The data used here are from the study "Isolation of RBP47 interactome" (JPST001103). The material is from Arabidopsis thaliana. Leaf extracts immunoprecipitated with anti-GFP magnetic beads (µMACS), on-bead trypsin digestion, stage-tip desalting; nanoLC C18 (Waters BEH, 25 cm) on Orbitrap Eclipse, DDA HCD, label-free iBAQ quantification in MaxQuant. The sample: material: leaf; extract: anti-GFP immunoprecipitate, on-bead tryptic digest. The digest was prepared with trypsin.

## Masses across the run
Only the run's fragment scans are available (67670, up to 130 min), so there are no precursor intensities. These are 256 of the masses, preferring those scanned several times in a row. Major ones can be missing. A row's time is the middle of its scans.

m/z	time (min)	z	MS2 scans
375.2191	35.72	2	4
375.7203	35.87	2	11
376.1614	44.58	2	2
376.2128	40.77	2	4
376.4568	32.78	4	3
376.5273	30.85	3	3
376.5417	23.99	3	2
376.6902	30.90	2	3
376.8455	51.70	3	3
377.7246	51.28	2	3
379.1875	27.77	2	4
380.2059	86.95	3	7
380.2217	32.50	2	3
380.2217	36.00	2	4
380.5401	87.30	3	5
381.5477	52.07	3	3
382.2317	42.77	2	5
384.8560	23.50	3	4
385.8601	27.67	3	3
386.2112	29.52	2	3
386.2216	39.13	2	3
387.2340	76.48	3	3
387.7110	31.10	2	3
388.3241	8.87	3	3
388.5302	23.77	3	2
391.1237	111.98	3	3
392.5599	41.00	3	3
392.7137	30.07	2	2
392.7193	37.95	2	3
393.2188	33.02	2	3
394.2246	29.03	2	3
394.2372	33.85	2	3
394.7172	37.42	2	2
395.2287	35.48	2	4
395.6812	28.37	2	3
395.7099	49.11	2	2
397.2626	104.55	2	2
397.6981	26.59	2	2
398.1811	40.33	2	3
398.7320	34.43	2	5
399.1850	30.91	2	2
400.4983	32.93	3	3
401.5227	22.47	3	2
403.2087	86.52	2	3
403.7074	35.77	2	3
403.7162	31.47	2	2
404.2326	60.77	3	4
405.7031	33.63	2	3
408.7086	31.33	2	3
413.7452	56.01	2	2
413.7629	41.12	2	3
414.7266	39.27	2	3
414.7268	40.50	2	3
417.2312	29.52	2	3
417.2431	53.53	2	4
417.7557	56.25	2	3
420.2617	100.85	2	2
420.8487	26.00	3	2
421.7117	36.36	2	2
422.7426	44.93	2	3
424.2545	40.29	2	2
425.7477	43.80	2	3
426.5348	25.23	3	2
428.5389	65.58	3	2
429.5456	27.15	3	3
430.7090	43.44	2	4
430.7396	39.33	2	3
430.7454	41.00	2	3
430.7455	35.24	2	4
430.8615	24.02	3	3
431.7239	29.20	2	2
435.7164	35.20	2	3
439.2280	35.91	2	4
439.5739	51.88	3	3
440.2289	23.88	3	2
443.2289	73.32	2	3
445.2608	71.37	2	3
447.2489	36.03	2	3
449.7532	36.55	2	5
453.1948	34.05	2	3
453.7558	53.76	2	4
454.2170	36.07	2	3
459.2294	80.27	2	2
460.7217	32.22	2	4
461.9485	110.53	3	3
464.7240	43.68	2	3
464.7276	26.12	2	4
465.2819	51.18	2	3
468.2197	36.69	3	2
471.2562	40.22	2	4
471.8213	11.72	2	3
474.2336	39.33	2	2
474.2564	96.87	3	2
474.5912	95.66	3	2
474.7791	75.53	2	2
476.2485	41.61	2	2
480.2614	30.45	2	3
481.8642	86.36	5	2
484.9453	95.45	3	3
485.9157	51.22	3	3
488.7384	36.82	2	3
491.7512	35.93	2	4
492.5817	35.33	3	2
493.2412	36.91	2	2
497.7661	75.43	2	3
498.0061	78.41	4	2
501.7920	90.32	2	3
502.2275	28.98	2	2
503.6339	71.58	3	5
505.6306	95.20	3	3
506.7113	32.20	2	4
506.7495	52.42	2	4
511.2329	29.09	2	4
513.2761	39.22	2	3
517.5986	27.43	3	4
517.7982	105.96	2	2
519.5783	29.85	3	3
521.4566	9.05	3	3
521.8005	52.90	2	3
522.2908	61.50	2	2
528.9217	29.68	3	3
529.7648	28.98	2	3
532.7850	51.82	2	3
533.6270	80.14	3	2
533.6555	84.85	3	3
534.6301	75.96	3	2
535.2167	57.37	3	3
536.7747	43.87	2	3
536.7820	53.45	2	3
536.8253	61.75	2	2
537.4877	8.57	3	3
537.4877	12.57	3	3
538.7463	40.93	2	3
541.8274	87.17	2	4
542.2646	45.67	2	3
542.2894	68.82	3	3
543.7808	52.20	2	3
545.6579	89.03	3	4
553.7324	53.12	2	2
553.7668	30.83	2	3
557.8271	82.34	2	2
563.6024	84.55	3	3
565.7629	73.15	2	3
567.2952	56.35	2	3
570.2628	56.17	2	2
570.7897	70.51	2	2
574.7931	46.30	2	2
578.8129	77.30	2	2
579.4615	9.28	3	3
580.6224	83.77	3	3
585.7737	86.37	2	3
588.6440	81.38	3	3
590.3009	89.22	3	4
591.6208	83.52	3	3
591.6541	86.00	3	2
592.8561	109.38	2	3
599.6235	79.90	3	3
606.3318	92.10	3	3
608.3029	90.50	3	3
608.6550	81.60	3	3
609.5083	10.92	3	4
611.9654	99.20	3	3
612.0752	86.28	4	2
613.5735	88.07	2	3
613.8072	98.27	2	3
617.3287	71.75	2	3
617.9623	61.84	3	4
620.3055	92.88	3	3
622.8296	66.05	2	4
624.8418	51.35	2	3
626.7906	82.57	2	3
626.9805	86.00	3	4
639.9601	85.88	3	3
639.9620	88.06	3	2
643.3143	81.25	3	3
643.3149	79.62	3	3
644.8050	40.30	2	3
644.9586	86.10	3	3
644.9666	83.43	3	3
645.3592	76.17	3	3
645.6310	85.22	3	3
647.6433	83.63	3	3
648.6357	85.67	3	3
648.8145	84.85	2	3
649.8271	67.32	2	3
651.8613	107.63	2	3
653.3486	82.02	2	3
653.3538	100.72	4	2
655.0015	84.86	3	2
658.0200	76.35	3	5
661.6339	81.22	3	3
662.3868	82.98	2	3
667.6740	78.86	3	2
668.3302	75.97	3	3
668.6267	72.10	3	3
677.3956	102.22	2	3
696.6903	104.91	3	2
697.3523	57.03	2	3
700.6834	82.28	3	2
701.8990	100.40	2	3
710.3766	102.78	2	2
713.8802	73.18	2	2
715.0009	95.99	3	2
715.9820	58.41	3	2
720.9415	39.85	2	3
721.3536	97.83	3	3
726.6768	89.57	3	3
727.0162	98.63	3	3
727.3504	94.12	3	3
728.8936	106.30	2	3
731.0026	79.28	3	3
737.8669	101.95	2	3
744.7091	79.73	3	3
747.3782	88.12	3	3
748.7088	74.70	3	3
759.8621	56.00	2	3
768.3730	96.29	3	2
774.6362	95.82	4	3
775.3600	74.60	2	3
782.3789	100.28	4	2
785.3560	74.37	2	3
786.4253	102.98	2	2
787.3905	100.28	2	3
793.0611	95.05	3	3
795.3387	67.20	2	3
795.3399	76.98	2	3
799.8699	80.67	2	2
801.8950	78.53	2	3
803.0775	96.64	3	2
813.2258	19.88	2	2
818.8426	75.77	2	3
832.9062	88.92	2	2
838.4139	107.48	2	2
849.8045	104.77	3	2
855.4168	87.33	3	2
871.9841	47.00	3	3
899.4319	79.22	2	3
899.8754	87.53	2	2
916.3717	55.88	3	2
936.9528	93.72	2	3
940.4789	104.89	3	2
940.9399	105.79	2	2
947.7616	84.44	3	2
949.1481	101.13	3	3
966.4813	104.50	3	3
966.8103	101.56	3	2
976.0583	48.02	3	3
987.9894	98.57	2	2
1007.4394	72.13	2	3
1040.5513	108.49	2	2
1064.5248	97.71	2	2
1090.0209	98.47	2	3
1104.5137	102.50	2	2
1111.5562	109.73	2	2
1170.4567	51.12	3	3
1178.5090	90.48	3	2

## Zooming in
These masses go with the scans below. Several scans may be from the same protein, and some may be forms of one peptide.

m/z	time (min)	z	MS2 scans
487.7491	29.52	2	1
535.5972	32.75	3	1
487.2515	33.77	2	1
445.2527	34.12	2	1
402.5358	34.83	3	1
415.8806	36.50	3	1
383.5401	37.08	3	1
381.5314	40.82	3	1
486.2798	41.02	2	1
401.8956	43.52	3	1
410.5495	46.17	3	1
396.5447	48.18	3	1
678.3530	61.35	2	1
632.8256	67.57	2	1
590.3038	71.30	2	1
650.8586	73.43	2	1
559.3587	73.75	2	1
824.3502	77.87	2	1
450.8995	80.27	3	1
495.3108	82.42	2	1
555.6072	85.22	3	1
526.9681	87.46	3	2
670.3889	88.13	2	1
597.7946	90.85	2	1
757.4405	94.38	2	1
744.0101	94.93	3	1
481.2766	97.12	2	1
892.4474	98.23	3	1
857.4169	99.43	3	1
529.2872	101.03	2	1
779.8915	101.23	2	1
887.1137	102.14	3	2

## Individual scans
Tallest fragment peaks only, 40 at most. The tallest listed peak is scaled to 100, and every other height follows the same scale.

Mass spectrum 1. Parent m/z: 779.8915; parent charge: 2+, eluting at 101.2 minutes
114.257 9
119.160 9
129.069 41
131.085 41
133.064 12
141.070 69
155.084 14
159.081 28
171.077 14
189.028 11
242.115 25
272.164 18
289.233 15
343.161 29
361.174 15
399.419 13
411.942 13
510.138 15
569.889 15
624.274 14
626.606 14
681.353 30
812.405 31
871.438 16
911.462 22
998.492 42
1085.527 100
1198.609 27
Match: TSATLSSVMTELYR - 0.90
From: Ribosome production factor 2 homolog (At3g23620, Q9LUG5)
Assigned peaks: [(1085.527, "y9"), (998.492, "y8"), (681.353, "y5"), (343.161, "b4-H2O"), (1198.609, "y10"), (242.115, "b3-H2O"), (911.462, "y7"), (361.174, "b4"), (171.077, "b2-H2O")]

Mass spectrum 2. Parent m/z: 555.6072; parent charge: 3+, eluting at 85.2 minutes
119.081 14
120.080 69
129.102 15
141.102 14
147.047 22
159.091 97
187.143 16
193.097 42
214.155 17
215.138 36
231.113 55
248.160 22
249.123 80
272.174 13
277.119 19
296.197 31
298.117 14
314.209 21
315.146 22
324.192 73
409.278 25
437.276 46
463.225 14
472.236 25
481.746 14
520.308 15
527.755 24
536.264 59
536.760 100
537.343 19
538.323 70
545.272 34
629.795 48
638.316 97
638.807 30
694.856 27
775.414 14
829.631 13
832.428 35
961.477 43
Match: EFLWQEGHTAFATK - 0.99
From: Proline--tRNA ligase, cytoplasmic (At3g62120, Q9M1R2)
Assigned peaks: [(536.760, "y10-NH3^2"), (638.316, "y11^2"), (159.091, "Imm-W"), (249.123, "a2"), (120.080, "Imm-F"), (536.264, "y10-H2O^2"), (629.795, "y11-NH3^2"), (961.477, "y9"), (832.428, "y8"), (545.272, "y10^2"), (694.856, "y12^2"), (472.236, "y9-H2O^2"), (315.146, "WQ internal"), (248.160, "y2"), (277.119, "b2"), (129.102, "y1-H2O"), (775.414, "y7")]

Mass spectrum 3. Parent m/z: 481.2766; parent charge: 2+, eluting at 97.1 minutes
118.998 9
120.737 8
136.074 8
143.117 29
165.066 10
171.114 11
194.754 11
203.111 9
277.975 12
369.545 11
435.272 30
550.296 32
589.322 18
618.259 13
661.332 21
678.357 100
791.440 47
Match: GLIQDFIR - 0.99
From: DNA-directed RNA polymerase subunit beta'' (rpoC2, P56764)
Assigned peaks: [(678.357, "y5"), (791.440, "y6"), (550.296, "y4"), (435.272, "y3"), (143.117, "a2"), (661.332, "y5-NH3"), (171.114, "b2")]

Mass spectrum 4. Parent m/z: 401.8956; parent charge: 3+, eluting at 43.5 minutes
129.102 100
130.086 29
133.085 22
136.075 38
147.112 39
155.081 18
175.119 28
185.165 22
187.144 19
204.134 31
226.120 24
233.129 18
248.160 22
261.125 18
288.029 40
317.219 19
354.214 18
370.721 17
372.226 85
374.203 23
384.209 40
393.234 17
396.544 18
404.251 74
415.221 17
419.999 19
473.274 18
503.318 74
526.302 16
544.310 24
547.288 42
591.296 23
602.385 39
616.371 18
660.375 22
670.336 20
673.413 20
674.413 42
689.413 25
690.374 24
Match: SAKPYLATPGAK - 0.90
From: DNA-directed RNA polymerase subunit beta'' (rpoC2, P56764)
Assigned peaks: [(129.102, "y1-H2O"), (372.226, "y4"), (547.288, "b5"), (147.112, "y1"), (136.075, "Imm-Y"), (130.086, "y1-NH3"), (226.120, "PGA internal"), (544.310, "y6"), (660.375, "b6"), (354.214, "y4-H2O"), (473.274, "y5"), (526.302, "y6-H2O")]

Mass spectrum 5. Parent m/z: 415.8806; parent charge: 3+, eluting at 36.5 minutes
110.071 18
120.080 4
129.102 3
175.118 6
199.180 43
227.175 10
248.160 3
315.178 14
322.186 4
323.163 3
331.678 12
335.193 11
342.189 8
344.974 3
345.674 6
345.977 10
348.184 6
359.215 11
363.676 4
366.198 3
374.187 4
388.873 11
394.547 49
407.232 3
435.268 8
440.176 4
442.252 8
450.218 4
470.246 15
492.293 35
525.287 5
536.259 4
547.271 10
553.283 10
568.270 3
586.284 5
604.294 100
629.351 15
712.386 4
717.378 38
Match: RANQM[+15.9949]HGLFR - 0.99
From: Large ribosomal subunit protein uL6c (RPL6, O23049)
Assigned peaks: [(394.547, "parent-CH4SO^3"), (492.293, "y4"), (110.071, "Imm-H"), (470.246, "b4"), (629.351, "y5"), (315.178, "y5^2"), (553.283, "b5-CH4SO"), (442.252, "a4"), (435.268, "y3"), (342.189, "b3"), (175.118, "y1"), (712.386, "y6-CH4SO"), (120.080, "Imm-F"), (536.259, "b9^2"), (322.186, "y2")]

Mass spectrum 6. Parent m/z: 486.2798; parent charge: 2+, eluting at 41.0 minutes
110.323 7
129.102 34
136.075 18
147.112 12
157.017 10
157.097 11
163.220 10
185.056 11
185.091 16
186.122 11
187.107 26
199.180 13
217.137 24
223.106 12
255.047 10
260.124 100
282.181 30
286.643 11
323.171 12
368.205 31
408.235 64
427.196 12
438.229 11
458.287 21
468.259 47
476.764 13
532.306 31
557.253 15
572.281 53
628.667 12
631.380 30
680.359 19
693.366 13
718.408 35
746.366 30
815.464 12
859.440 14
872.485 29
Match: VGPSVATAAAK - 0.99
From: SWI/SNF complex subunit SWI3A (SWI3A, Q8W475)
Assigned peaks: [(408.235, "y9^2"), (718.408, "y8"), (129.102, "a2"), (532.306, "y6"), (631.380, "y7"), (872.485, "y10"), (147.112, "y1"), (815.464, "y9"), (323.171, "b4-H2O"), (157.097, "b2")]

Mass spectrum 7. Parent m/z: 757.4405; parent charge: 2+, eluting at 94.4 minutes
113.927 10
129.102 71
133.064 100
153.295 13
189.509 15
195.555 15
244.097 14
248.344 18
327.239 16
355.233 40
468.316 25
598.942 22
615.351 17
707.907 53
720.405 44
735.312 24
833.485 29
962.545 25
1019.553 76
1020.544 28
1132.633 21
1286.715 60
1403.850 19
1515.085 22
Match: VKGPLGELALTYPR - 0.99
From: Large ribosomal subunit protein uL6c (RPL6, O23049)
Assigned peaks: [(1019.553, "y9"), (1286.715, "y12"), (707.907, "y13^2"), (720.405, "y6"), (833.485, "y7"), (962.545, "y8"), (1132.633, "y10"), (615.351, "y11^2")]

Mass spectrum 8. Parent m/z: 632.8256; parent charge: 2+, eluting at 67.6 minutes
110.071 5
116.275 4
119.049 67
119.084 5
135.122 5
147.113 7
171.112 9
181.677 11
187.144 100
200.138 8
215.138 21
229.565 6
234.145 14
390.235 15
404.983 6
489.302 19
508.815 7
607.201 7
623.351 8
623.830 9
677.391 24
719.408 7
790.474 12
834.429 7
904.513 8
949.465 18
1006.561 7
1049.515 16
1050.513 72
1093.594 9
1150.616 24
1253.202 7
Match: TLTDN[+0.9840]MVVGVSK - 0.98
From: Large ribosomal subunit protein uL6c (RPL6, O23049)
Assigned peaks: [(187.144, "a2"), (1050.513, "y10"), (215.138, "b2"), (489.302, "y5"), (949.465, "y9"), (390.235, "y4"), (234.145, "y2"), (719.408, "y7"), (147.113, "y1")]

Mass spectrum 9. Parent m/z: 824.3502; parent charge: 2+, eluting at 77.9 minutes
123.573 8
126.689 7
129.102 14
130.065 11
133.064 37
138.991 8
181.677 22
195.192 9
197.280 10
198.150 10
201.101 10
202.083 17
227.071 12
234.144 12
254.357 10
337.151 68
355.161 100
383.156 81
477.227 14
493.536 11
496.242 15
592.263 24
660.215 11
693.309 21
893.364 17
Match: not identified

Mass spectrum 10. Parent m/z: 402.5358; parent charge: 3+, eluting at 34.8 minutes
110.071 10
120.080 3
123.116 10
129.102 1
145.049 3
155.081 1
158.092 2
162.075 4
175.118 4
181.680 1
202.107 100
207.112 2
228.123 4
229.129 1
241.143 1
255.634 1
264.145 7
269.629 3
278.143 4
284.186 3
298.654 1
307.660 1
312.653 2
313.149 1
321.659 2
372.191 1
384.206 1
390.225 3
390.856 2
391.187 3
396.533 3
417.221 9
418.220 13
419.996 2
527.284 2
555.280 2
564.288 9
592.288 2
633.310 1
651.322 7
Match: RFNHSFGNAR - 0.99
From: Small ribosomal subunit protein bTHXc (RPS31, O80439)
Assigned peaks: [(418.220, "b3"), (110.071, "Imm-H"), (417.221, "y4"), (564.288, "y5"), (651.322, "y6"), (175.118, "y1"), (278.143, "b4^2"), (396.533, "parent-H2O^3"), (120.080, "Imm-F"), (390.225, "a3"), (269.629, "b4-NH3^2"), (158.092, "y1-NH3"), (312.653, "b5-H2O^2"), (321.659, "b5^2"), (527.284, "a4"), (555.280, "b4"), (229.129, "y2-NH3"), (633.310, "y6-H2O"), (313.149, "b5-NH3^2")]

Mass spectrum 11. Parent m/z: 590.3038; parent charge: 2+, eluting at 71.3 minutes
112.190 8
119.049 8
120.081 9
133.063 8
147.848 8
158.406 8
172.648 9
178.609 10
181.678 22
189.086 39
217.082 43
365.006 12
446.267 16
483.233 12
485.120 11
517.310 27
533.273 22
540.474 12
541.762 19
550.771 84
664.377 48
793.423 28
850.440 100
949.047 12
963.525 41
Match: SEIGQ[+0.9840]FAATVR - 0.99
From: Large ribosomal subunit protein uL6c (RPL6, O23049)
Assigned peaks: [(850.440, "y8"), (664.377, "y6"), (217.082, "b2"), (963.525, "y9"), (189.086, "a2"), (793.423, "y7"), (517.310, "y5"), (446.267, "y4"), (120.081, "Imm-F")]

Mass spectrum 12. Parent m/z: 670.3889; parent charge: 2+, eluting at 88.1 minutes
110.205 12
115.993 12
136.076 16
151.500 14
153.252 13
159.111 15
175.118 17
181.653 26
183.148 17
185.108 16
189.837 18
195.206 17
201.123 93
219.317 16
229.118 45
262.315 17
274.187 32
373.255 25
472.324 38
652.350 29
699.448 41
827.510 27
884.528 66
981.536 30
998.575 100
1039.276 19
Match: DLLNGQNIVVVR - 0.99
From: Large ribosomal subunit protein uL13z (RPL13AA, Q9SFU1)
Assigned peaks: [(998.575, "y9"), (201.123, "a2"), (884.528, "y8"), (229.118, "b2"), (699.448, "y6"), (472.324, "y4"), (274.187, "y2"), (981.536, "y9-NH3"), (827.510, "y7"), (373.255, "y3"), (175.118, "y1")]

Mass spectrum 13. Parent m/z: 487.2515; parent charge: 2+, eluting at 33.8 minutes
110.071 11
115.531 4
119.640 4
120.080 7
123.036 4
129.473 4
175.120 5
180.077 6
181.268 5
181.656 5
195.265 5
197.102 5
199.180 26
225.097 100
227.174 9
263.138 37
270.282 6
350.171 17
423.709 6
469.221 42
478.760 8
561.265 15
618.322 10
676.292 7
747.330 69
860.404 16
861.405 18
Match: ILADQEER - 0.95
From: SWI/SNF complex subunit SWI3A (SWI3A, Q8W475)
Assigned peaks: [(747.330, "y6"), (199.180, "a2"), (861.405, "y7 M+1"), (860.404, "y7"), (561.265, "y4"), (227.174, "b2"), (676.292, "y5"), (175.120, "y1")]

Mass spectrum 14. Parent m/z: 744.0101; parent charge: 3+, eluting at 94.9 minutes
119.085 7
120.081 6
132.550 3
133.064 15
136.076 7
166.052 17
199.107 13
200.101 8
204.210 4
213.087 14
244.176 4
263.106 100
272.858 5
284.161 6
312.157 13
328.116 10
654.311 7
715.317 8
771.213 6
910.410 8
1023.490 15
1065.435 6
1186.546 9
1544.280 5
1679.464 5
Match: AQEEMAHLLYGADPDVVQPM[+15.9949] - 0.90
From: GDSL esterase/lipase ESM1 (ESM1, Q9LJG3)
Assigned peaks: [(263.106, "y2"), (166.052, "y1"), (1023.490, "b9"), (213.087, "DP internal"), (199.107, "y2-CH4SO"), (1186.546, "b10"), (910.410, "b8"), (715.317, "b13^2"), (200.101, "b2"), (136.076, "Imm-Y")]

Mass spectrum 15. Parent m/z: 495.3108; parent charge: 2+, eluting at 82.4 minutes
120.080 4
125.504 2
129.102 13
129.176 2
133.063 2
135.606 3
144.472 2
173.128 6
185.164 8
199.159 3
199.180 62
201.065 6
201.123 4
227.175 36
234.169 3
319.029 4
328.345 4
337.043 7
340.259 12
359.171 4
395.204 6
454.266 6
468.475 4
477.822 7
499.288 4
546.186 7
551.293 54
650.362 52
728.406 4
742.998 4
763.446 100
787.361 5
Match: LILVGVGYR - 0.99
From: Large ribosomal subunit protein uL6c (RPL6, O23049)
Assigned peaks: [(763.446, "y7"), (199.180, "a2"), (551.293, "y5"), (650.362, "y6"), (227.175, "b2"), (340.259, "b3"), (395.204, "y3")]

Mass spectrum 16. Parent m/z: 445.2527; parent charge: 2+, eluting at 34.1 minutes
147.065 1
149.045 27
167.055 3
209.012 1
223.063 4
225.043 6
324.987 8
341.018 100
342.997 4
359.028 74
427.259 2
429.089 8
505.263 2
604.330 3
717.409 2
Match: ATLVTQEK - 0.90
From: FACT complex subunit SPT16 (SPT16, O82491)
Assigned peaks: [(604.330, "y5"), (505.263, "y4"), (717.409, "y6")]

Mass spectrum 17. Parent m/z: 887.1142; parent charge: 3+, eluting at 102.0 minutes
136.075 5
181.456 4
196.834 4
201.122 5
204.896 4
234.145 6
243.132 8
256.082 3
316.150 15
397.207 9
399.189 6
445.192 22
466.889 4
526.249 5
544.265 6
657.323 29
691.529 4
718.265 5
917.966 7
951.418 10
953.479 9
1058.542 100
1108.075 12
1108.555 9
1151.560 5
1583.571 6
Match: SDLEVPIAIRPTSETVMYPYYSK - 0.90
From: Proline--tRNA ligase, cytoplasmic (At3g62120, Q9M1R2)
Assigned peaks: [(1058.542, "y18^2"), (657.323, "y5"), (445.192, "b4"), (316.150, "b3"), (1108.075, "y19^2"), (951.418, "y7"), (397.207, "y3"), (953.479, "y16^2"), (243.132, "LE internal"), (917.966, "y15^2"), (544.265, "b5"), (234.145, "y2"), (526.249, "b5-H2O"), (1151.560, "y9"), (201.122, "TV internal"), (136.075, "Imm-Y")]

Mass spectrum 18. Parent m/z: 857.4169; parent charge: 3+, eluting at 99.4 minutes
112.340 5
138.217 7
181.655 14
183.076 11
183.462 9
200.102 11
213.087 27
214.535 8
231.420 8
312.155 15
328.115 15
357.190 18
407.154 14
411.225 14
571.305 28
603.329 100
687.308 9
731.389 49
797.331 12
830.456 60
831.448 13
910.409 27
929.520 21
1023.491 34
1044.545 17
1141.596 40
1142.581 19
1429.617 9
Compared with scan 14, this peptide measures about 340.22 Da heavier. Shared peaks include that scan's b2, b8 and b9. Moved by the same mass: scan 14's y2 to 603.329 (y5 here).
Match: AQEEMAHLLYGADPDVVQPMTVR - 0.90
From: GDSL esterase/lipase ESM1 (ESM1, Q9LJG3)
Assigned peaks: [(603.329, "y5"), (830.456, "y7"), (731.389, "y6"), (1141.596, "y10"), (1023.491, "b9"), (571.305, "y10^2"), (910.409, "b8"), (213.087, "DP internal"), (929.520, "y8"), (357.190, "y6-H2O^2"), (1044.545, "y9"), (312.155, "PDV internal"), (328.115, "DPD internal"), (411.225, "PDVV internal"), (407.154, "YGAD internal"), (797.331, "b7"), (200.102, "b2"), (183.076, "b2-NH3")]

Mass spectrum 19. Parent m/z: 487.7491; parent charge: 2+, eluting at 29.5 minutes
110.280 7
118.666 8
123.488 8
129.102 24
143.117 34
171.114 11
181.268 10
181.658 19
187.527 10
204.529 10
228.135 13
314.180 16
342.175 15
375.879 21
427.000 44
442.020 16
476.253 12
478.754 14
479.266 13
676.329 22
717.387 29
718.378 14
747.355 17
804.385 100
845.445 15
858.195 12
Match: AVGAAETEAR - 0.90
From: DDB1- and CUL4-associated factor homolog 1 (DCAF1, Q9M086)
Assigned peaks: [(804.385, "y8"), (143.117, "a2"), (676.329, "y6"), (747.355, "y7"), (228.135, "b3"), (476.253, "y4"), (171.114, "b2")]

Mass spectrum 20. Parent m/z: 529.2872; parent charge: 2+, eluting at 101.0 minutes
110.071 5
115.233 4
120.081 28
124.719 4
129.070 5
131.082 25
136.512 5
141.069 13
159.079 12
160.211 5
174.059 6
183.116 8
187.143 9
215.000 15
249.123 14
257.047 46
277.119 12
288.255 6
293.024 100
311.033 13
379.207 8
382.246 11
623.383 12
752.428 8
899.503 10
Match: SAFELQHLL - 0.99
From: Protein disulfide-isomerase 2-3 (PDIL2-3, O48773)
Assigned peaks: [(120.081, "Imm-F"), (131.082, "a2"), (623.383, "y5"), (159.079, "b2"), (382.246, "y3"), (899.503, "y7"), (379.207, "LQH internal"), (752.428, "y6"), (110.071, "Imm-H")]

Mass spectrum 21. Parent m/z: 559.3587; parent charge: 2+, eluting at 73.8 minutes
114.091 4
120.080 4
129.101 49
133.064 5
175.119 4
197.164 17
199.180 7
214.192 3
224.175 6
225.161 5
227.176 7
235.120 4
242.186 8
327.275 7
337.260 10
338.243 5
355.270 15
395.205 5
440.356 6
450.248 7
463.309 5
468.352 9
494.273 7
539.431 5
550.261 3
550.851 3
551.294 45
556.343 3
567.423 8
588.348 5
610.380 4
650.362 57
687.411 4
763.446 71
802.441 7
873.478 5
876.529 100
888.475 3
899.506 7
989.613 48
Compared with scan 15, this peptide measures about 128.10 Da heavier. Recurring here: that scan's y3, y5, y6 and y7. Moved by the same mass: scan 15's b2 to 355.270 (b3 here), b3 to 468.352 (b4 here).
Match: KLILVGVGYR - 0.99
From: Large ribosomal subunit protein uL6c (RPL6, O23049)
Assigned peaks: [(876.529, "y8"), (763.446, "y7"), (650.362, "y6"), (989.613, "y9"), (551.294, "y5"), (355.270, "b3"), (337.260, "b3-H2O"), (468.352, "b4"), (242.186, "b2"), (567.423, "b5"), (494.273, "y4"), (327.275, "a3"), (199.180, "LI-CO internal"), (227.176, "LI internal"), (224.175, "b2-H2O"), (440.356, "a4"), (395.205, "y3"), (338.243, "b3-NH3"), (225.161, "b2-NH3"), (539.431, "a5"), (175.119, "y1"), (214.192, "a2")]

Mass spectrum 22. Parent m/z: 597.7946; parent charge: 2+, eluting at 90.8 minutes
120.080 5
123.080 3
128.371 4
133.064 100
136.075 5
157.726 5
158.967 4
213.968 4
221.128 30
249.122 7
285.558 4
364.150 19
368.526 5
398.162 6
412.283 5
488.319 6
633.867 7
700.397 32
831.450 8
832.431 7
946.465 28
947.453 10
Match: TFDMPDSLIR - 0.90
From: BAG family molecular chaperone regulator 7 (BAG7, Q9LVA0)
Assigned peaks: [(700.397, "y6"), (221.128, "a2"), (946.465, "y8"), (364.150, "b3"), (249.122, "b2"), (488.319, "y4"), (120.080, "Imm-F")]

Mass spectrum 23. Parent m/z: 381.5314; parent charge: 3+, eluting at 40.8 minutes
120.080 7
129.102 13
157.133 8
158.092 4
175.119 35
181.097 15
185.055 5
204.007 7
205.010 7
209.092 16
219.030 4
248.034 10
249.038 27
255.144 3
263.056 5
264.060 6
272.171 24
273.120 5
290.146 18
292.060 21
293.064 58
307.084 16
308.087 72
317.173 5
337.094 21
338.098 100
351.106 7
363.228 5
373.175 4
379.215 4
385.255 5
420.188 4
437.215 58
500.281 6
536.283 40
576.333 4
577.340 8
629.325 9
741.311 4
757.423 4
Match: DNGVKEDIPR - 0.90
From: Proline--tRNA ligase, cytoplasmic (At3g62120, Q9M1R2)
Assigned peaks: [(175.119, "y1"), (272.171, "y2"), (629.325, "y5"), (500.281, "y4"), (385.255, "y3"), (379.215, "y6^2"), (757.423, "y6"), (158.092, "y1-NH3"), (255.144, "y2-NH3")]

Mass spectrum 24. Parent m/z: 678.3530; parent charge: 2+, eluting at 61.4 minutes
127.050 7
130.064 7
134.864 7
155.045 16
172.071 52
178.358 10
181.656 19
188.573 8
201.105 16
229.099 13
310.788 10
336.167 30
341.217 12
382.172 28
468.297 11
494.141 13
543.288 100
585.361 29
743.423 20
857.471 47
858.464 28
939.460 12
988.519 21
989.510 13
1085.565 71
Match: GNVPMNGTPEIVK - 0.99
From: Protein disulfide-isomerase 2-3 (PDIL2-3, O48773)
Assigned peaks: [(543.288, "y10^2"), (1085.565, "y10"), (172.071, "b2"), (857.471, "y8"), (585.361, "y5"), (988.519, "y9"), (743.423, "y7"), (155.045, "b2-NH3"), (201.105, "PM-CO internal"), (229.099, "PM internal")]

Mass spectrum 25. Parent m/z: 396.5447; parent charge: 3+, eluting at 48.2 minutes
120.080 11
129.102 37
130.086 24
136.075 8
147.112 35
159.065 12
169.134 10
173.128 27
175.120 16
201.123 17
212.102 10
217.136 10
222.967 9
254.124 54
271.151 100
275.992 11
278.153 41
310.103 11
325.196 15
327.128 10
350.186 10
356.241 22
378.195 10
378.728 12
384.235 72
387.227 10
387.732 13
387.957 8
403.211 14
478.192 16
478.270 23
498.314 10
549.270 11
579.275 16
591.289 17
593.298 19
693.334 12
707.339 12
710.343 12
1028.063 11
Match: NRLPNDSLMK - 0.99
From: Ribosome production factor 2 homolog (At3g23620, Q9LUG5)
Assigned peaks: [(271.151, "b2"), (384.235, "b3"), (254.124, "b2-NH3"), (278.153, "y2"), (129.102, "y1-H2O"), (147.112, "y1"), (173.128, "SL-CO internal"), (130.086, "y1-NH3"), (478.270, "y4"), (356.241, "a3"), (593.298, "y5"), (201.123, "SL internal"), (707.339, "y6"), (693.334, "b6-NH3"), (212.102, "PN internal"), (327.128, "PND internal")]

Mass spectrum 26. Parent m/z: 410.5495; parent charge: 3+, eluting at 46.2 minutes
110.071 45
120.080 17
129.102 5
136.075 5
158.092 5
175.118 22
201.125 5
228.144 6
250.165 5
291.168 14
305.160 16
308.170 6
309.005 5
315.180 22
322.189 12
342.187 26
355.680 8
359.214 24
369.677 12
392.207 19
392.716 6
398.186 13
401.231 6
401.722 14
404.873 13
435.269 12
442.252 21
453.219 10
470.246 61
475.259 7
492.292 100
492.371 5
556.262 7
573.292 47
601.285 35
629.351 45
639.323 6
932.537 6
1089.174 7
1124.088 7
Relative to scan 5, this peptide measures about 15.99 Da lighter. Shared peaks include that scan's b3, b4, y1, y2, y3, y4, y5 and y5^2.
Match: RANQMHGLFR - 0.99
From: Large ribosomal subunit protein uL6c (RPL6, O23049)
Assigned peaks: [(492.292, "y4"), (470.246, "b4"), (573.292, "a5"), (629.351, "y5"), (110.071, "Imm-H"), (601.285, "b5"), (342.187, "b3"), (175.118, "y1"), (315.180, "y5^2"), (442.252, "a4"), (120.080, "Imm-F"), (305.160, "y2-NH3"), (398.186, "b7^2"), (404.873, "parent-NH3^3"), (369.677, "b6^2"), (435.269, "y3"), (322.189, "y2"), (453.219, "b4-NH3"), (475.259, "y4-NH3"), (228.144, "b2"), (308.170, "HGL internal"), (158.092, "y1-NH3")]

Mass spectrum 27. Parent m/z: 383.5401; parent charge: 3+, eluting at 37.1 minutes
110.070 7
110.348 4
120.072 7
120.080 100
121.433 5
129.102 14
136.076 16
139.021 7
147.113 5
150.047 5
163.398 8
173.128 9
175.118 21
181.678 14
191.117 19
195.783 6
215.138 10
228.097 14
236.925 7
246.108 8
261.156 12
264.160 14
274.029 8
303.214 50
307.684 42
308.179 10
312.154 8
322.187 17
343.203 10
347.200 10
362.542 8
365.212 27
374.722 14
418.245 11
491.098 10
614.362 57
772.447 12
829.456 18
Match: FATGSAPVDKR - 0.99
From: Pre-rRNA-processing ESF1-like protein (At3g01160, Q9MAC6)
Assigned peaks: [(120.080, "Imm-F"), (614.362, "y5"), (303.214, "y2"), (307.684, "y5^2"), (175.118, "y1"), (191.117, "a2"), (829.456, "y8"), (228.097, "TGS-H2O internal"), (418.245, "y3"), (343.203, "y6^2"), (312.154, "PVD internal"), (246.108, "TGS internal")]

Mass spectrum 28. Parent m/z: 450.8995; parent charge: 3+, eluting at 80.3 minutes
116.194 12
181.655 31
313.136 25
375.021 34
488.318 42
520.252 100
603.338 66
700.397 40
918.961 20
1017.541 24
Relative to scan 22, this peptide measures about 156.10 Da heavier. Recurring here: that scan's y4 and y6. Moved by the same mass: scan 22's b3 to 520.252 (b4 here).
Match: RTFDMPDSLIR - 0.90
From: BAG family molecular chaperone regulator 7 (BAG7, Q9LVA0)
Assigned peaks: [(520.252, "b4"), (603.338, "y5"), (488.318, "y4"), (700.397, "y6")]

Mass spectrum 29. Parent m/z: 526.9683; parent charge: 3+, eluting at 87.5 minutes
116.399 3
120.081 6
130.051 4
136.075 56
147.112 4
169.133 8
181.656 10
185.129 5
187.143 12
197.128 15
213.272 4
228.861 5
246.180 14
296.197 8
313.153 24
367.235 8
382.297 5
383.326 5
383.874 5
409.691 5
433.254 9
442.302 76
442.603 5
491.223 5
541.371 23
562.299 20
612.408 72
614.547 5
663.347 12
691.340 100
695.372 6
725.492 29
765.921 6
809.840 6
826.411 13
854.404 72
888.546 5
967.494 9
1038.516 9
Match: RIYEEYLAVPVVK - 0.99
From: Proline--tRNA ligase, cytoplasmic (At3g62120, Q9M1R2)
Assigned peaks: [(691.340, "b5"), (442.302, "y4"), (612.408, "y6"), (854.404, "b6"), (136.075, "Imm-Y"), (725.492, "y7"), (541.371, "y5"), (562.299, "b4"), (197.128, "VP internal"), (246.180, "y2"), (826.411, "a6"), (663.347, "a5"), (967.494, "b7"), (1038.516, "b8"), (433.254, "b3"), (296.197, "VPV internal"), (367.235, "AVPV internal"), (169.133, "VP-CO internal"), (888.546, "y8"), (185.129, "LA internal"), (147.112, "y1")]

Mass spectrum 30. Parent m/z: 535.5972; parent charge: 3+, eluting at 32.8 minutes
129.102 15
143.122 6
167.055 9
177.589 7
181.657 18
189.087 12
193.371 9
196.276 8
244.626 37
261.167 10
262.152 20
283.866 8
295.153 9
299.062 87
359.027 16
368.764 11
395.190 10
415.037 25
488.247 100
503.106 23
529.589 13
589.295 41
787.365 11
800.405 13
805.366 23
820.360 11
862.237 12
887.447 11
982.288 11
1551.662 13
Match: STAKPVSESETPESR - 0.90
From: Protein SLOW WALKER 1 (SWA1, O82266)
Assigned peaks: [(488.247, "y4"), (589.295, "y5"), (244.626, "y4^2"), (805.366, "y7"), (262.152, "y2"), (800.405, "b8"), (529.589, "parent-H2O^3"), (189.087, "b2"), (887.447, "b9"), (787.365, "y7-H2O"), (295.153, "y5^2")]

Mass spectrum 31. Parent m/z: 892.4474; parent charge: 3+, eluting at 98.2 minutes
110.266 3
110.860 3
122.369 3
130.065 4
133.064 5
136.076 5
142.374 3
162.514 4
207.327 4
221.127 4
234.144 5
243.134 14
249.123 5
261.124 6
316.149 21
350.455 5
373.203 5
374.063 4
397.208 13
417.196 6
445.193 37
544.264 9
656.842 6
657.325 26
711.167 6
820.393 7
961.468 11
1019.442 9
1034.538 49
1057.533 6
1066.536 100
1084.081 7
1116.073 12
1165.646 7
Against scan 17, the neutral mass is about 16.00 Da heavier. The peaks in common include that scan's b3, b4, b5, y2, y3 and y5. Moved by the same mass, divided by the ion's charge: scan 17's y16^2 to 961.468, y18^2 to 1066.536, y19^2 to 1116.073.
Match: SDLEVPIAIRPTSETVM[+15.9949]YPYYSK - 0.90
From: Proline--tRNA ligase, cytoplasmic (At3g62120, Q9M1R2)
Assigned peaks: [(1066.536, "y18^2"), (1034.538, "y18-CH4SO^2"), (445.193, "b4"), (657.325, "y5"), (316.149, "b3"), (243.134, "LE internal"), (397.208, "y3"), (1116.073, "y19^2"), (961.468, "y16^2"), (544.264, "b5"), (820.393, "y6"), (1084.081, "y19-CH4SO^2"), (261.124, "YP internal"), (417.196, "a4"), (1057.533, "y18-H2O^2"), (234.144, "y2"), (136.076, "Imm-Y")]

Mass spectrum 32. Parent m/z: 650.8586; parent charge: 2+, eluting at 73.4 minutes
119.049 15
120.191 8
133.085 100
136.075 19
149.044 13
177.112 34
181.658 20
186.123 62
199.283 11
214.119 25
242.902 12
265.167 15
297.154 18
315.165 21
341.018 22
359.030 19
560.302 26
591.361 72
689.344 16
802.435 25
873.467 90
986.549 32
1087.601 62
Match: NVTIALEGQDLK - 0.99
From: Large ribosomal subunit protein uL6c (RPL6, O23049)
Assigned peaks: [(873.467, "y8"), (186.123, "a2"), (1087.601, "y10"), (986.549, "y9"), (560.302, "y5"), (802.435, "y7"), (214.119, "b2"), (315.165, "b3"), (297.154, "b3-H2O"), (689.344, "y6")]

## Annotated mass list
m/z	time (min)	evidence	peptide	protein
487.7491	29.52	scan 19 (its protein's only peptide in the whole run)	AVGAAETEAR	DCAF1 (rests on one peptide)
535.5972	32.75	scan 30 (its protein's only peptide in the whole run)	STAKPVSESETPESR	SWA1 (rests on one peptide)
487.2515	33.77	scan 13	ILADQEER	SWI3A
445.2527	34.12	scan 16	ATLVTQEK	SPT16
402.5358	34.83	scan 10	RFNHSFGNAR	RPS31
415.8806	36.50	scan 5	RANQM[+15.9949]HGLFR	RPL6
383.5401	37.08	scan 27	FATGSAPVDKR	Pre-rRNA-processing ESF1-like protein (Q9MAC6)
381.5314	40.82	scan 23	DNGVKEDIPR	At3g62120
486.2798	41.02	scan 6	VGPSVATAAAK	SWI3A
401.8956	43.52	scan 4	SAKPYLATPGAK	rpoC2
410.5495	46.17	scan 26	RANQMHGLFR	RPL6
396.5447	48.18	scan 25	NRLPNDSLMK	At3g23620
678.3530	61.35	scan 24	GNVPMNGTPEIVK	PDIL2-3
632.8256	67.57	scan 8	TLTDN[+0.9840]MVVGVSK	RPL6
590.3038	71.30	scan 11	SEIGQ[+0.9840]FAATVR	RPL6
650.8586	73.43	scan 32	NVTIALEGQDLK	RPL6
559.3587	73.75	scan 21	KLILVGVGYR	RPL6
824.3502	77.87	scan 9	no label	-
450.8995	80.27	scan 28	RTFDMPDSLIR	BAG7
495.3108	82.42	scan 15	LILVGVGYR	RPL6
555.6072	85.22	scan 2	EFLWQEGHTAFATK	At3g62120
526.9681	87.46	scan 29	RIYEEYLAVPVVK	At3g62120
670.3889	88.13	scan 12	DLLNGQNIVVVR	RPL13AA
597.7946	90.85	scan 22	TFDMPDSLIR	BAG7
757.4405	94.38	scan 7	VKGPLGELALTYPR	RPL6
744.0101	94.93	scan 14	AQEEMAHLLYGADPDVVQPM[+15.9949]	ESM1
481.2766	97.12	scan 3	GLIQDFIR	rpoC2
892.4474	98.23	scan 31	SDLEVPIAIRPTSETVM[+15.9949]YPYYSK	At3g62120
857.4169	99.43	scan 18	AQEEMAHLLYGADPDVVQPMTVR	ESM1
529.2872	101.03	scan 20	SAFELQHLL	PDIL2-3
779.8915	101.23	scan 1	TSATLSSVMTELYR	At3g23620
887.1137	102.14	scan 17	SDLEVPIAIRPTSETVMYPYYSK	At3g62120

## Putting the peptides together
- Scans 1 and 25: 2 peptides of Ribosome production factor 2 homolog (At3g23620, Q9LUG5). These scans cover residues 38-51 and 232-241 of its 314 residues.
- Scans 2, 17, 23, 29 and 31: 4 peptides of Proline--tRNA ligase, cytoplasmic (At3g62120, Q9M1R2). These scans cover residues 143-165, 199-212, 228-240 and 412-421 of its 530 residues.
- Scans 3 and 4: 2 peptides of DNA-directed RNA polymerase subunit beta'' (rpoC2, P56764). These scans cover residues 861-868 and 1098-1109 of its 1376 residues.
- Scans 5, 7, 8, 11, 15, 21, 26 and 32: 7 peptides of Large ribosomal subunit protein uL6c (RPL6, O23049). These scans cover residues 56-81, 103-124, 129-138 and 182-192 of its 223 residues.
- Scans 6 and 13: 2 peptides of SWI/SNF complex subunit SWI3A (SWI3A, Q8W475). These scans cover residues 350-360 and 434-441 of its 512 residues.
- Scans 14 and 18: 2 peptides of GDSL esterase/lipase ESM1 (ESM1, Q9LJG3). These scans cover residues 332-354 of its 392 residues.
- Scans 20 and 24: 2 peptides of Protein disulfide-isomerase 2-3 (PDIL2-3, O48773). These scans cover residues 373-381 and 393-405 of its 440 residues.
- Scans 22 and 28: 2 peptides of BAG family molecular chaperone regulator 7 (BAG7, Q9LVA0). These scans cover residues 417-427 of its 446 residues.